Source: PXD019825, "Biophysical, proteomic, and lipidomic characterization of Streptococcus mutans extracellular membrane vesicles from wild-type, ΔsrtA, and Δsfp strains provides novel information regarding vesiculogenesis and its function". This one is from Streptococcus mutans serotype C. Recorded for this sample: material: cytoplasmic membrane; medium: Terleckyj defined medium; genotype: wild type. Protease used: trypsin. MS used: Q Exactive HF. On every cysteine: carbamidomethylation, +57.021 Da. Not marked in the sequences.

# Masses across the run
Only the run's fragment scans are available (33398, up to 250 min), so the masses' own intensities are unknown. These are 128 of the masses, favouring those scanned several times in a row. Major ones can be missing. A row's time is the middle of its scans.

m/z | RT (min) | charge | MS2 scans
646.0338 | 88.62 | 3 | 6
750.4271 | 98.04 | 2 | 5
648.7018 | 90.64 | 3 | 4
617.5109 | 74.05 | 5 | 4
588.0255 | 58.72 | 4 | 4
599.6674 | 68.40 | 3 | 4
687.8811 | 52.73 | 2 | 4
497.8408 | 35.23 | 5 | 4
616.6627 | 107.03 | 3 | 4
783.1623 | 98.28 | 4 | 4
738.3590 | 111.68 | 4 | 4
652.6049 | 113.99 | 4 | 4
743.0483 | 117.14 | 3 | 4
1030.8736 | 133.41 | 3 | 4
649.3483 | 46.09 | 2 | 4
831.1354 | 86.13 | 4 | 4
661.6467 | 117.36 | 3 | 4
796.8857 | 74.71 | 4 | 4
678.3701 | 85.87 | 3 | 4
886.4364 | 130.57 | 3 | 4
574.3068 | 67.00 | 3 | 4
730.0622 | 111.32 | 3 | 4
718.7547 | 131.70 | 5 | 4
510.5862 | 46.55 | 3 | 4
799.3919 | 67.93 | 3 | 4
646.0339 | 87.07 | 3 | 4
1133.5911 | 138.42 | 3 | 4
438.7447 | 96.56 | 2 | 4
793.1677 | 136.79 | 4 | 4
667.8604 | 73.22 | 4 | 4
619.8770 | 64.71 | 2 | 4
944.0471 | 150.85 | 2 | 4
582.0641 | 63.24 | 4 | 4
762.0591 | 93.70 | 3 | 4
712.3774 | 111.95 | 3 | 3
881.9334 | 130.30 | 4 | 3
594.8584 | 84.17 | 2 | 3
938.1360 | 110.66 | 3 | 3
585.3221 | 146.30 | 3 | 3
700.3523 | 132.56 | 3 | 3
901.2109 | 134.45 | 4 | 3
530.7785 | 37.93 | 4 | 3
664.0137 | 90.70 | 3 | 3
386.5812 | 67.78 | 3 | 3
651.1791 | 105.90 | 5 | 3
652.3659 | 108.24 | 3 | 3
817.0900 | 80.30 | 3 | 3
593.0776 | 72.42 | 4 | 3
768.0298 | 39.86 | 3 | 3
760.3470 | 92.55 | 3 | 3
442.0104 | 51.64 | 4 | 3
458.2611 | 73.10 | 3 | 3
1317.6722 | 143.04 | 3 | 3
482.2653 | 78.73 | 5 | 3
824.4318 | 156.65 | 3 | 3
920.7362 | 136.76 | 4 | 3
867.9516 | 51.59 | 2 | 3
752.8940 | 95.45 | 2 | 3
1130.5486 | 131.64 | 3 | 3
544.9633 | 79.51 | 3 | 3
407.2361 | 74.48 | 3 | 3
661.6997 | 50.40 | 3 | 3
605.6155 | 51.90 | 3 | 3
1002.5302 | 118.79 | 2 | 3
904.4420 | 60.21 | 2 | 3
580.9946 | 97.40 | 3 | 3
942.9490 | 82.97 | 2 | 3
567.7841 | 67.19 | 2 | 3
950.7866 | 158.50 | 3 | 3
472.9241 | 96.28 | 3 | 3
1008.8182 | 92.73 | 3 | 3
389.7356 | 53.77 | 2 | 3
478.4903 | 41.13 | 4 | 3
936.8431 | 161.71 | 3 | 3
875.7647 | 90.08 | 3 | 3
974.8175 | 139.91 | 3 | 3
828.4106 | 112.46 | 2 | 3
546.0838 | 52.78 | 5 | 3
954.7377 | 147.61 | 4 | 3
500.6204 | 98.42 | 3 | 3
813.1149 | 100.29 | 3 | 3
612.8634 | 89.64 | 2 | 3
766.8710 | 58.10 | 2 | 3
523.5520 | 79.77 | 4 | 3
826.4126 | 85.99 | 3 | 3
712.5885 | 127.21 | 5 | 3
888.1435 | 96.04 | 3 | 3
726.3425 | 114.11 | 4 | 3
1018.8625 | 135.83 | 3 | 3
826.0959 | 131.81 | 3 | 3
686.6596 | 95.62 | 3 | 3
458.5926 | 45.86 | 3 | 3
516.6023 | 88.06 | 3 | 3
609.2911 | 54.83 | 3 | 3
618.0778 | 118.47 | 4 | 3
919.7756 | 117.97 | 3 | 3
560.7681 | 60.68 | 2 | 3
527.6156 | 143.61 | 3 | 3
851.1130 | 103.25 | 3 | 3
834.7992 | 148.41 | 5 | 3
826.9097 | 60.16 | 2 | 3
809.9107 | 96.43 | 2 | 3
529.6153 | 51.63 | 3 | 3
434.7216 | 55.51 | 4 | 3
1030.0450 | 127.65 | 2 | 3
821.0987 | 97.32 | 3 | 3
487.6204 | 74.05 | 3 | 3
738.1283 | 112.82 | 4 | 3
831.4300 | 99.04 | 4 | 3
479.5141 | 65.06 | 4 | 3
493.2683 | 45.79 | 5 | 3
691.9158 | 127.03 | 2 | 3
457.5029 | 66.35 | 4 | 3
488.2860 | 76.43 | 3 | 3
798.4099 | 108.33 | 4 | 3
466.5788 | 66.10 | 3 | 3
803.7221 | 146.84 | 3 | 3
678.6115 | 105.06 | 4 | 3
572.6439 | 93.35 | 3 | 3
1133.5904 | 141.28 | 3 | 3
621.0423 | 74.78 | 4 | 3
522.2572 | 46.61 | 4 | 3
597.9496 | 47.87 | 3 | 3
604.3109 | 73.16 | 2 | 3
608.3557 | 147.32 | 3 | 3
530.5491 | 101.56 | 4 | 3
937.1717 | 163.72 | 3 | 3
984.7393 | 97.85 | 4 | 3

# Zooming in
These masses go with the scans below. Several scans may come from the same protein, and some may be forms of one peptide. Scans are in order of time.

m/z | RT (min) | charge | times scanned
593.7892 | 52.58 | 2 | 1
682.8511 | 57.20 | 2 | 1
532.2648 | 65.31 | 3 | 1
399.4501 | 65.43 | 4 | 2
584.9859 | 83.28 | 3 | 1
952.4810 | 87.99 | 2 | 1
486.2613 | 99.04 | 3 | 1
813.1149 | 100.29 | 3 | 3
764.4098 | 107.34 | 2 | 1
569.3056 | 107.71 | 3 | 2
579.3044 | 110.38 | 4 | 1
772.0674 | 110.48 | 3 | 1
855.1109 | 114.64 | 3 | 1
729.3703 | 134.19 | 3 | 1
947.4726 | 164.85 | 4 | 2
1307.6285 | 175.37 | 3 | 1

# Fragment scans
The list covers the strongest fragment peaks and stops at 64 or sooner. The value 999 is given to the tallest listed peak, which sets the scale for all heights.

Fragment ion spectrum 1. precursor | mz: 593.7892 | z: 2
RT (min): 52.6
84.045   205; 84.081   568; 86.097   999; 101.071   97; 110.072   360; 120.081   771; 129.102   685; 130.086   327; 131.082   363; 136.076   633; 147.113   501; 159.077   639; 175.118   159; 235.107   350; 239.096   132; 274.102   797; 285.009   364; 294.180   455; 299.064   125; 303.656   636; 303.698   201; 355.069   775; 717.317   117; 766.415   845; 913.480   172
Suggested sequence: TGDFGNSTIFK
Confidence: 0.99
Close rivals: none
From: SseB family protein (IGS65_008415, A0AAX1K266)
Assignments: 84.081 = imm. K-17, 86.097 = imm. L/I, 120.081 = imm. F, 129.102 = y(1)-18, 130.086 = y(1)-17, 131.082 = a(2), 147.113 = y(1), 159.077 = b(2), 274.102 = b(3), 294.180 = y(2), 766.415 = y(7), 913.480 = y(8)

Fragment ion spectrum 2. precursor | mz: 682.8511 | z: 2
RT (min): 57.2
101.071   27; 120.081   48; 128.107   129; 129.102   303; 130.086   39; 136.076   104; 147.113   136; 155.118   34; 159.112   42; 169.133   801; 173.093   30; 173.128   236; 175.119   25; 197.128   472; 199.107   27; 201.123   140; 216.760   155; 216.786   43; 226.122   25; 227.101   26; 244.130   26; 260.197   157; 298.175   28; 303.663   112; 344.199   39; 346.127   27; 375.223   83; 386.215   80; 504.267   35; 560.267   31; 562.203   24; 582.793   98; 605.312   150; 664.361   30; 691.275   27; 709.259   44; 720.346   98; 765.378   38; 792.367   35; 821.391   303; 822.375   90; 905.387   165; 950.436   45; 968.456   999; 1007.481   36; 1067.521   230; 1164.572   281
Suggested sequence: VTPVFTDTEDLK
Confidence: 0.99
Close rivals: none
From: SseB family protein (IGS65_008415, A0AAX1K266)
Assignments: 120.081 = imm. F, 129.102 = y(1)-18, 130.086 = y(1)-17, 147.113 = y(1), 169.133 = int(PV-28), 173.128 = a(2), 197.128 = int(PV), 199.107 = int(TP), 201.123 = b(2), 260.197 = y(2), 298.175 = b(3), 344.199 = int(PVF), 375.223 = y(3), 504.267 = y(4), 560.267 = int(PVFTD), 582.793 = y(10)^2, 605.312 = y(5), 720.346 = y(6), 821.391 = y(7), 950.436 = y(8)-18, 968.456 = y(8), 1067.521 = y(9), 1164.572 = y(10)

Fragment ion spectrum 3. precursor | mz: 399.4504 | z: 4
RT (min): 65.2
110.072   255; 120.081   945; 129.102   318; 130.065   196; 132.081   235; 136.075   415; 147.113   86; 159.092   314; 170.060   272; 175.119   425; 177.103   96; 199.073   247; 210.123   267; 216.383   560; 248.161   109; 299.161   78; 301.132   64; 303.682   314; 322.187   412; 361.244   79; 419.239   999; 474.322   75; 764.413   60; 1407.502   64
Suggested sequence: WYHDKEFGLPFR
Confidence: 0.90
Close rivals: none
From: SseB family protein (IGS65_008415, A0AAX1K266)
Assignments: 110.072 = imm. H, 120.081 = imm. F, 136.075 = imm. Y, 159.092 = imm. W, 175.119 = y(1), 210.123 = y(3)^2, 301.132 = int(YH), 322.187 = y(2), 419.239 = y(3)

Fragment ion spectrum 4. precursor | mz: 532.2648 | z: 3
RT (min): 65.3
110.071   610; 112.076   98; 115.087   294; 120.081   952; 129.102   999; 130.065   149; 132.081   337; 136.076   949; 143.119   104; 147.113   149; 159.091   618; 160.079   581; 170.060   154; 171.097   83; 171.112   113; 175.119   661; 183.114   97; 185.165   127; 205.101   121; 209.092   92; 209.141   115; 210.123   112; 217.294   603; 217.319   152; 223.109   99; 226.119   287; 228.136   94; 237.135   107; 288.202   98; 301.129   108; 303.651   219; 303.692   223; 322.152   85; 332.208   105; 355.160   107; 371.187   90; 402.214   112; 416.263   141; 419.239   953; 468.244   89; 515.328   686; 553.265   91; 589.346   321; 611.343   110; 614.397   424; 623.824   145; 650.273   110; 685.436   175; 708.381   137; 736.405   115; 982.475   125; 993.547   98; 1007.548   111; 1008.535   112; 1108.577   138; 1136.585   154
Same neutral mass as scan 3, in a different charge state and at about the same time. The peaks in common include that scan's y(1), y(3) and y(3)^2.
Suggested sequence: WYHDKEFGLPFR
Confidence: 0.99
Close rivals: none
From: SseB family protein (IGS65_008415, A0AAX1K266)
Assignments: 110.071 = imm. H, 120.081 = imm. F, 136.076 = imm. Y, 159.091 = imm. W, 171.112 = int(GL), 175.119 = y(1), 210.123 = y(3)^2, 301.129 = int(YH), 322.152 = a(2), 402.214 = y(3)-17, 419.239 = y(3), 589.346 = y(5), 736.405 = y(6), 993.547 = y(8), 1108.577 = y(9)

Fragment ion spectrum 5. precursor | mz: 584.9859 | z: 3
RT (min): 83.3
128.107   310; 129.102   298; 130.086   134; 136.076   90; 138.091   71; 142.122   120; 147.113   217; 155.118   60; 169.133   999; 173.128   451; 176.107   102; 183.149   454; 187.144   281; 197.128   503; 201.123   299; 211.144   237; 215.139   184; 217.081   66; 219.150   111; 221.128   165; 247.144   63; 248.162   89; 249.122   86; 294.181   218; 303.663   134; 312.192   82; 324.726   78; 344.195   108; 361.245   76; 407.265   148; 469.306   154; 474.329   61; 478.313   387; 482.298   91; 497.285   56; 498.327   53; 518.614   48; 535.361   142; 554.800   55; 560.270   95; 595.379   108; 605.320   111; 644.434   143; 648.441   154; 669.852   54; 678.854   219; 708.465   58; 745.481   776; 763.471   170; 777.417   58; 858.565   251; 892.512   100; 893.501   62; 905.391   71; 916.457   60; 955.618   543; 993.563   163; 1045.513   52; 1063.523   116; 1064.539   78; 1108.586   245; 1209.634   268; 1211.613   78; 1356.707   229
Compared with scan 2, the neutral mass is about 388.25 Da heavier. The peaks in common include scan 2's b(2) and y(1). Shifted by that mass: scan 2's y(2) to 648.441 (y(5) here), y(3) to 763.471 (y(6) here), y(4) to 892.512 (y(7) here), y(5) to 993.563 (y(8) here), y(6) to 1108.586 (y(9) here).
Suggested sequence: VTPVFTDTEDLKLFK
Confidence: 0.99
Close rivals: none
From: SseB family protein (IGS65_008415, A0AAX1K266)
Assignments: 129.102 = y(1)-18, 130.086 = y(1)-17, 147.113 = y(1), 173.128 = a(2), 201.123 = b(2), 294.181 = y(2), 324.726 = y(5)^2, 344.195 = int(PVF), 407.265 = y(3), 497.285 = y(8)^2, 535.361 = y(4), 554.800 = y(9)^2, 560.270 = int(PVFTD), 605.320 = y(10)^2, 648.441 = y(5), 669.852 = y(11)-18^2, 678.854 = y(11)^2, 763.471 = y(6), 892.512 = y(7), 993.563 = y(8), 1108.586 = y(9), 1209.634 = y(10), 1356.707 = y(11)
Further peaks fit a co-eluting peptide: ITPLTGLILTK/2 at m/z 585.38, with 215.139 = b(2), 248.162 = y(2), 312.192 = b(3), 361.245 = y(3), 474.329 = y(4), 644.434 = y(6), 745.481 = y(7), 858.565 = y(8), 955.618 = y(9)

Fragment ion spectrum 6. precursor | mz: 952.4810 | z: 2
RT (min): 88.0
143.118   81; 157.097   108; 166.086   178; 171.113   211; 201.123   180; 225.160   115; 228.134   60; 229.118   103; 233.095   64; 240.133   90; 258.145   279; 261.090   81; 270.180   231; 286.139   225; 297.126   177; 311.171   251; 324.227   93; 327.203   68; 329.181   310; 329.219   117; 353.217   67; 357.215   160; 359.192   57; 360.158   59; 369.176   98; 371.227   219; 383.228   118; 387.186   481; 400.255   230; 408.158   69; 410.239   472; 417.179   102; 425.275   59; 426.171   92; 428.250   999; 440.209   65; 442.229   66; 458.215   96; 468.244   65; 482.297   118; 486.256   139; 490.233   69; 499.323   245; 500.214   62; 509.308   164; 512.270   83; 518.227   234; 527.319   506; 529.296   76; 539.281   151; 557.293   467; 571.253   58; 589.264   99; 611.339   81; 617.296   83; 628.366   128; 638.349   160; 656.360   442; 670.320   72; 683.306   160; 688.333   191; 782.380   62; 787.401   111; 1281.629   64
Suggested sequence: none found

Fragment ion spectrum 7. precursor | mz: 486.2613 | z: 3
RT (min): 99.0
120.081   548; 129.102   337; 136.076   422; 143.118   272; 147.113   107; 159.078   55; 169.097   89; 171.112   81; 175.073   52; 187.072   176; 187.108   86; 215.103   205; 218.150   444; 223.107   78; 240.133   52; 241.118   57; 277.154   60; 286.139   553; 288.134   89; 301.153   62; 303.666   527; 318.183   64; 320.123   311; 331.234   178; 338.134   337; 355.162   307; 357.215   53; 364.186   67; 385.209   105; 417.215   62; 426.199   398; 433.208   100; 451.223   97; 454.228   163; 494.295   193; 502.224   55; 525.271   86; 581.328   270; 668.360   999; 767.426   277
Suggested sequence: VDAVFSAVSSYLAK
Confidence: 0.99
Close rivals: none
From: DNA-binding protein HU (hup, Q9XB21)
Assignments: 120.081 = imm. F, 129.102 = y(1)-18, 136.076 = imm. Y, 143.118 = int(AV-28), 147.113 = y(1), 159.078 = int(SA), 171.112 = int(AV), 175.073 = int(SS), 187.072 = int(DA), 187.108 = a(2), 215.103 = b(2), 218.150 = y(2), 277.154 = int(YL), 286.139 = b(3), 318.183 = int(AVF), 320.123 = int(SSY-18), 331.234 = y(3), 338.134 = int(SSY), 357.215 = a(4), 364.186 = int(SYL), 385.209 = b(4), 433.208 = int(DAVF), 494.295 = y(4), 581.328 = y(5), 668.360 = y(6), 767.426 = y(7)

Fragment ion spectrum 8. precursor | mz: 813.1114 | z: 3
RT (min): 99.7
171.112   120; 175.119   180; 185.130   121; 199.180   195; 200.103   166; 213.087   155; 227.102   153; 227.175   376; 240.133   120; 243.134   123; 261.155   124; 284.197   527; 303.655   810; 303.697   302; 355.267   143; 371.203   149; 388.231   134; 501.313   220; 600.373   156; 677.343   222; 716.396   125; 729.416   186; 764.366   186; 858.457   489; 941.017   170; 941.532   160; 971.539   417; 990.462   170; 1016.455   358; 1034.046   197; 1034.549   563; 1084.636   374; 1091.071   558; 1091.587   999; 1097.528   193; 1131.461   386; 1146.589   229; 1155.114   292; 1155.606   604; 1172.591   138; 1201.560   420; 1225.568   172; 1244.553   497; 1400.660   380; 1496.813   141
Suggested sequence: KQNWVERPSLDILEEVIVNR
Confidence: 0.99
Close rivals: none
From: SseB family protein (IGS65_008415, A0AAX1K266)
Assignments: 175.119 = y(1), 240.133 = b(2)-17, 371.203 = b(3), 388.231 = y(3), 501.313 = y(4), 600.373 = y(5), 677.343 = b(11)^2, 729.416 = y(6), 858.457 = y(7), 941.017 = y(16)^2, 971.539 = y(8), 1034.046 = y(17)^2, 1084.636 = y(9), 1091.071 = y(18)^2, 1146.589 = y(19)-17^2, 1155.114 = y(19)^2, 1155.606 = y(19)^2 isotope, 1496.813 = y(13)

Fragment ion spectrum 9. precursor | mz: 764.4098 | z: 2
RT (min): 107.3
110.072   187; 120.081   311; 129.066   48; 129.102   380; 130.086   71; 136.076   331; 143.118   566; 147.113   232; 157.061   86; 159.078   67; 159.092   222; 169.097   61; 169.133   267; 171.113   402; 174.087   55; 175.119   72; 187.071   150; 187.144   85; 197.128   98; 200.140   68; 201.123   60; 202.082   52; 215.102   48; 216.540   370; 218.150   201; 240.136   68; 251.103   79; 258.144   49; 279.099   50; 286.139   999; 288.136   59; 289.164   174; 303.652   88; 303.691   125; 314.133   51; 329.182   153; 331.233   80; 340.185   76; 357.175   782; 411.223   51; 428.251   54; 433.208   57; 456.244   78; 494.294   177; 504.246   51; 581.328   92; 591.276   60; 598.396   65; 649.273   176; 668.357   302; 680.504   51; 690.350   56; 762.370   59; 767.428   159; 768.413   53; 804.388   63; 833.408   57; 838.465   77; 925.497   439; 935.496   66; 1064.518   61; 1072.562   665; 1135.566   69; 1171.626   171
Relative to scan 7, this peptide measures about 71.04 Da heavier. The peaks in common include that scan's y(1), y(2), y(3), y(4), y(5), y(6) and y(7). Shifted by that mass: scan 7's b(2) to 286.139 (b(3) here), b(3) to 357.175 (b(4) here), b(4) to 456.244 (b(5) here).
Suggested sequence: AVDAVFSAVSSYLAK
Confidence: 0.99
Close rivals: none
From: DNA-binding protein HU (hup, Q9XB21)
Assignments: 120.081 = imm. F, 129.102 = y(1)-18, 130.086 = y(1)-17, 136.076 = imm. Y, 143.118 = a(2), 147.113 = y(1), 159.078 = int(SA), 171.113 = b(2), 187.071 = int(DA), 200.140 = y(2)-18, 201.123 = y(2)-17, 215.102 = int(VD), 218.150 = y(2), 251.103 = int(SY), 258.144 = a(3), 286.139 = b(3), 329.182 = a(4), 331.233 = y(3), 357.175 = b(4), 411.223 = y(8)-17^2, 428.251 = a(5), 433.208 = int(DAVF), 456.244 = b(5), 494.294 = y(4), 581.328 = y(5), 668.357 = y(6), 690.350 = b(7), 767.428 = y(7), 838.465 = y(8), 925.497 = y(9), 1072.562 = y(10), 1171.626 = y(11)

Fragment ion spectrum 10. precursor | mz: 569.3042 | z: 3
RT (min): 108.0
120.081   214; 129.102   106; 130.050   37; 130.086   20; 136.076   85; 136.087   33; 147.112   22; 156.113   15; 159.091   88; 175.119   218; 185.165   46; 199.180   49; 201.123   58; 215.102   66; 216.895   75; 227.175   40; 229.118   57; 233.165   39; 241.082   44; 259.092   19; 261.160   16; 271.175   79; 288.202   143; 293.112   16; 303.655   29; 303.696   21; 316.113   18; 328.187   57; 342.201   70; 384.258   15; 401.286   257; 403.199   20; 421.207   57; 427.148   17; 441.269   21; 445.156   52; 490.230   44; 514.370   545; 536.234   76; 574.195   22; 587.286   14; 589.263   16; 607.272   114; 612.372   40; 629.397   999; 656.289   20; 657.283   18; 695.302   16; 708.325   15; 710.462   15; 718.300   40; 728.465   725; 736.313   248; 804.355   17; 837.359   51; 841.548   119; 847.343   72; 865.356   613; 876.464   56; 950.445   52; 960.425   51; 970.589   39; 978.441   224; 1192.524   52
Suggested sequence: KYEDAEEIVDLLIR
Confidence: 0.99
Close rivals: none
From: Cell division protein SepF (sepF, Q8DVD7)
Assignments: 136.076 = imm. Y, 175.119 = y(1), 199.180 = int(LL-28), 201.123 = int(DL-28), 215.102 = int(VD), 227.175 = int(LL), 229.118 = int(DL), 241.082 = int(EE-18), 259.092 = int(EE), 271.175 = y(2)-17, 288.202 = y(2), 293.112 = int(YE), 316.113 = int(EDA), 328.187 = int(IVD), 342.201 = int(EIV), 384.258 = y(3)-17, 401.286 = y(3), 403.199 = b(3)-18, 421.207 = b(3), 441.269 = int(IVDL), 445.156 = int(EDAE), 514.370 = y(4), 536.234 = b(4), 589.263 = b(5)-18, 607.272 = b(5), 612.372 = y(5)-17, 629.397 = y(5), 718.300 = b(6)-18, 728.465 = y(6), 736.313 = b(6), 837.359 = a(7), 841.548 = y(7), 847.343 = b(7)-18, 865.356 = b(7), 950.445 = a(8), 960.425 = b(8)-18, 970.589 = y(8), 978.441 = b(8), 1192.524 = b(10)

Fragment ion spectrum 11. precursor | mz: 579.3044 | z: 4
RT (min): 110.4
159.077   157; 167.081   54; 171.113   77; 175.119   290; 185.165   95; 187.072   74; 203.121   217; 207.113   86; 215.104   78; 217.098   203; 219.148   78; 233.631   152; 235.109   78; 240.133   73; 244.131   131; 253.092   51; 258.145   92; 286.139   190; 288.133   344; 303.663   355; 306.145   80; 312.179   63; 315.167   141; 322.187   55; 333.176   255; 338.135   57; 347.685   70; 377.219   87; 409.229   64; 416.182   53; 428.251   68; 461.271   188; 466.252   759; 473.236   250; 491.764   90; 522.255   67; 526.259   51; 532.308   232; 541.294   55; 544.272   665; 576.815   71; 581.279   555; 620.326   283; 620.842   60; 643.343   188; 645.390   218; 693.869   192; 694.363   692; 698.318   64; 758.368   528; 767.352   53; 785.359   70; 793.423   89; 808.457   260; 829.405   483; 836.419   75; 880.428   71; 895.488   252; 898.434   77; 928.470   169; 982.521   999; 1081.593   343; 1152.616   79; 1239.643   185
Suggested sequence: KDSAAAVDAVFSAVSSYLAKGEK
Confidence: 0.99
Close rivals: none
From: DNA-binding protein HU (hup, Q9XB21)
Assignments: 159.077 = int(SA), 171.113 = int(AV), 187.072 = int(DA), 207.113 = int(FS-28), 215.104 = int(VD), 217.098 = int(FS-18), 235.109 = int(FS), 244.131 = b(2), 258.145 = y(2)-18, 286.139 = int(AVD), 288.133 = int(FSA-18), 306.145 = int(FSA), 315.167 = y(3)-18, 333.176 = y(3), 338.135 = int(SSY), 461.271 = y(4), 473.236 = b(5), 491.764 = y(9)^2, 526.259 = b(6)-18, 532.308 = y(5), 541.294 = y(10)^2, 544.272 = b(6), 576.815 = y(11)^2, 620.326 = y(12)^2, 643.343 = b(7), 645.390 = y(6), 693.869 = y(13)^2, 758.368 = b(8), 808.457 = y(7), 829.405 = b(9), 836.419 = y(16)^2, 895.488 = y(8), 928.470 = b(10), 982.521 = y(9), 1081.593 = y(10), 1152.616 = y(11), 1239.643 = y(12)
Further peaks fit a co-eluting peptide: ALHDNFSIKEGLMTTIHAYTGDQMVLDGPHR/6 at m/z 578.79, with 175.119 = y(1), 312.179 = y(2), 322.187 = b(3), 409.229 = y(3), 466.252 = y(4), 581.279 = y(5), 694.363 = y(6), 785.359 = b(7), 898.434 = b(8)

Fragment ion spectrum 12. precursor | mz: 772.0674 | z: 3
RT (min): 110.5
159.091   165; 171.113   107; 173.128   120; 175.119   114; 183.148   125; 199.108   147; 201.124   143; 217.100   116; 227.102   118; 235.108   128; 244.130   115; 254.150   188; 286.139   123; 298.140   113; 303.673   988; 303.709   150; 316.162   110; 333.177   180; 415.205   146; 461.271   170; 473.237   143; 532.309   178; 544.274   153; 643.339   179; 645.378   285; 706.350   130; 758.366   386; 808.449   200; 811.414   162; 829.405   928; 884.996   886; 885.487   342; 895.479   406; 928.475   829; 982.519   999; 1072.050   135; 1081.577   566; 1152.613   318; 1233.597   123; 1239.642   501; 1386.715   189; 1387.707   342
The same neutral mass as scan 11, in a different charge state and at about the same time. The peaks in common include that scan's y(4), y(5), y(7), y(8), y(9), y(10), y(11) and y(12).
Suggested sequence: KDSAAAVDAVFSAVSSYLAKGEK
Confidence: 0.99
Close rivals: none
From: DNA-binding protein HU (hup, Q9XB21)
Assignments: 171.113 = int(AV), 227.102 = b(2)-17, 235.108 = int(FS), 244.130 = b(2), 286.139 = int(AVD), 333.177 = y(3), 415.205 = b(9)^2, 461.271 = y(4), 473.237 = b(5), 532.309 = y(5), 544.274 = b(6), 643.339 = b(7), 758.366 = b(8), 808.449 = y(7), 829.405 = b(9), 895.479 = y(8), 928.475 = b(10), 982.519 = y(9), 1081.577 = y(10), 1152.613 = y(11), 1233.597 = b(13), 1239.642 = y(12), 1386.715 = y(13)

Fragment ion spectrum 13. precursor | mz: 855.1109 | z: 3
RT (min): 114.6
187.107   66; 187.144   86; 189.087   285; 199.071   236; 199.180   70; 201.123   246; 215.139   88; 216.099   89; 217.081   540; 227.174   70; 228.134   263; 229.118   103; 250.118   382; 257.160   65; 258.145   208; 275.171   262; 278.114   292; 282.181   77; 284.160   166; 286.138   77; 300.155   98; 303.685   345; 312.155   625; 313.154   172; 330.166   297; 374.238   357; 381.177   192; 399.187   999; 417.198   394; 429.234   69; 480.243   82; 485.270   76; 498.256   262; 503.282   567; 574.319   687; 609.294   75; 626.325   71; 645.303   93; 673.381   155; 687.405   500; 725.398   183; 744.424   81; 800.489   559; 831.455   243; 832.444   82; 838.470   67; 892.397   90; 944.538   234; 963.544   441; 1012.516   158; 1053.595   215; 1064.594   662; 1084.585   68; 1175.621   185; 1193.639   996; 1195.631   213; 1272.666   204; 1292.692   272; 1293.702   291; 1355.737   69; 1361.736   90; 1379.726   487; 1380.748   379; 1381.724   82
Suggested sequence: unidentified
Part of the spectrum fits: DTLSVETYLLAEVQK/2 at m/z 854.96, with 217.081 = b(2), 275.171 = y(2), 330.166 = b(3), 374.238 = y(3), 417.198 = b(4), 503.282 = y(4), 574.319 = y(5), 687.405 = y(6), 800.489 = y(7), 1064.594 = y(9), 1193.639 = y(10)

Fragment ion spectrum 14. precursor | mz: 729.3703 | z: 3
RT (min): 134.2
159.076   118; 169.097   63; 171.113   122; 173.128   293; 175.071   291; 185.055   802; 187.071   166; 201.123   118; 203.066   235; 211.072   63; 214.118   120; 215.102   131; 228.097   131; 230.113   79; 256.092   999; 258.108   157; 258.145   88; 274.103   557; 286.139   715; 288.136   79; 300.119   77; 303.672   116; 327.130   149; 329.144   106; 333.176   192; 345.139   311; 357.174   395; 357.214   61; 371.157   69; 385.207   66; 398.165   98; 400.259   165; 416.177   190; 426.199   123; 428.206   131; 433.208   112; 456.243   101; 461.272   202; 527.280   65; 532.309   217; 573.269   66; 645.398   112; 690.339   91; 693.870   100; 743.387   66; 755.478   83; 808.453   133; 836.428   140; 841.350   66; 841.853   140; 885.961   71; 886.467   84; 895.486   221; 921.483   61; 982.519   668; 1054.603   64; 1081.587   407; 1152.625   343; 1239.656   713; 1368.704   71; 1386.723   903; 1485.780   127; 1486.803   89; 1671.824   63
Relative to scan 12, the neutral mass is about 128.09 Da lighter. The peaks in common include that scan's y(5), y(7), y(8), y(9), y(10), y(11), y(12) and y(13). Shifted by that mass: that scan's b(5) to 345.139 (b(4) here), b(6) to 416.177 (b(5) here).
Suggested sequence: DSAAAVDAVFSAVSSYLAKGEK
Confidence: 0.99
Close rivals: none
From: DNA-binding protein HU (hup, Q9XB21)
Assignments: 159.076 = int(SA), 171.113 = int(AV), 175.071 = a(2), 185.055 = b(2)-18, 187.071 = int(DA), 203.066 = b(2), 214.118 = int(AAA), 215.102 = int(VD), 230.113 = int(SAA), 256.092 = b(3)-18, 258.145 = y(2)-18, 274.103 = b(3), 286.139 = int(AVD), 327.130 = b(4)-18, 333.176 = y(3), 345.139 = b(4), 357.174 = int(AAVD), 385.207 = int(VDAV), 398.165 = b(5)-18, 416.177 = b(5), 433.208 = int(DAVF), 461.272 = y(4), 532.309 = y(5), 645.398 = y(6), 693.870 = y(13)^2, 808.453 = y(7), 836.428 = y(16)^2, 885.961 = y(17)^2, 886.467 = y(17)^2 isotope, 895.486 = y(8), 921.483 = y(18)^2, 982.519 = y(9), 1081.587 = y(10), 1152.625 = y(11), 1239.656 = y(12), 1368.704 = y(13)-18, 1386.723 = y(13), 1485.780 = y(14)

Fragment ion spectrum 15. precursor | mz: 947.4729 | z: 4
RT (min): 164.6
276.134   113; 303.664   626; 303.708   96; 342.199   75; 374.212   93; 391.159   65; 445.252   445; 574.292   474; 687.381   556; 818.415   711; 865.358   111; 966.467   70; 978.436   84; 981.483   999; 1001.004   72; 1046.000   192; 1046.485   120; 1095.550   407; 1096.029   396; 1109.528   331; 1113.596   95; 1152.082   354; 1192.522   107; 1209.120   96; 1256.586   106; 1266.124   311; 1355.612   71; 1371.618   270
Compared with scan 10, this peptide measures about 2080.97 Da heavier. Shared peaks include scan 10's b(7), b(8) and b(10).
Suggested sequence: KYEDAEEIVDLLIRNECVLIDFQYMLEAQAR
Confidence: 0.99
Close rivals: none
From: Cell division protein SepF (sepF, Q8DVD7)
Assignments: 276.134 = int(FQ), 342.199 = int(EIV), 374.212 = y(3), 391.159 = int(DFQ), 445.252 = y(4), 574.292 = y(5), 687.381 = y(6), 818.415 = y(7), 865.358 = b(7), 978.436 = b(8), 981.483 = y(8), 1046.000 = b(17)^2, 1095.550 = b(18)^2, 1109.528 = y(9), 1152.082 = b(19)^2, 1192.522 = b(10), 1256.586 = y(10), 1266.124 = b(21)^2, 1371.618 = y(11)

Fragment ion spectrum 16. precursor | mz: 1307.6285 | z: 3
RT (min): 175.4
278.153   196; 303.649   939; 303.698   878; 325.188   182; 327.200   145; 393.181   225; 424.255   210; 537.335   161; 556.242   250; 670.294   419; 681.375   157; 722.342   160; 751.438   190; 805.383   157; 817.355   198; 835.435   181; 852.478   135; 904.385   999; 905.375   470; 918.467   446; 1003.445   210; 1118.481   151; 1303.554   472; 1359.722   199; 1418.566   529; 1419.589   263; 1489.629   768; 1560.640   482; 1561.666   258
Suggested sequence: VGASMYLLTPINVIVDAEEMTLAAN[+0.9840]GQDVSFNYDMK
Confidence: 0.90
Close rivals: none
From: Cell division protein SepF (sepF, Q8DVD7)
Assignments: 278.153 = y(2), 325.188 = int(PIN), 327.200 = int(INV), 393.181 = y(3), 424.255 = int(PINV), 537.335 = int(PINVI), 556.242 = y(4), 670.294 = y(5), 722.342 = b(7), 817.355 = y(6), 835.435 = b(8), 904.385 = y(7), 918.467 = b(9)-18, 1003.445 = y(8), 1118.481 = y(9), 1303.554 = y(11), 1359.722 = b(13), 1418.566 = y(12), 1489.629 = y(13), 1560.640 = y(14)

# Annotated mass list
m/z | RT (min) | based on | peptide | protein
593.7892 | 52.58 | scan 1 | TGDFGNSTIFK | SseB family protein (A0AAX1K266)
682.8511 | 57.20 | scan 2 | VTPVFTDTEDLK | SseB family protein (A0AAX1K266)
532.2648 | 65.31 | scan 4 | WYHDKEFGLPFR | SseB family protein (A0AAX1K266)
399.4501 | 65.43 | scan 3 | WYHDKEFGLPFR | SseB family protein (A0AAX1K266)
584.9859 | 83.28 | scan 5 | VTPVFTDTEDLKLFK | SseB family protein (A0AAX1K266)
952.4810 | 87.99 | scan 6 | unknown | -
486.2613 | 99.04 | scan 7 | VDAVFSAVSSYLAK | hup
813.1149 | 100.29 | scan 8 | KQNWVERPSLDILEEVIVNR | SseB family protein (A0AAX1K266)
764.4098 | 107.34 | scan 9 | AVDAVFSAVSSYLAK | hup
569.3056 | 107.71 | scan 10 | KYEDAEEIVDLLIR | sepF
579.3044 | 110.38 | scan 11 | KDSAAAVDAVFSAVSSYLAKGEK | hup
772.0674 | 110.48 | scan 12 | KDSAAAVDAVFSAVSSYLAKGEK | hup
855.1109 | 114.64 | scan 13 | unknown | -
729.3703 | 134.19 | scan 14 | DSAAAVDAVFSAVSSYLAKGEK | hup
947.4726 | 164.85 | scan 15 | KYEDAEEIVDLLIRNECVLIDFQYMLEAQAR | sepF
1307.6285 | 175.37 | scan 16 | VGASMYLLTPINVIVDAEEMTLAAN[+0.9840]GQDVSFNYDMK | sepF

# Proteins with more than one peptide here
- Scans 1, 2, 3, 4, 5 and 8: 5 peptides of SseB family protein (IGS65_008415, A0AAX1K266). These scans cover residues 54-68, 76-95, 106-116 and 191-202 of its 246 residues.
- Scans 7, 9, 11, 12 and 14: 4 peptides of DNA-binding protein HU (hup, Q9XB21). These scans cover residues 20-42 of its 91 residues.
- Scans 10, 15 and 16: 3 peptides of Cell division protein SepF (sepF, Q8DVD7). These scans cover residues 104-134 and 154-189 of its 191 residues.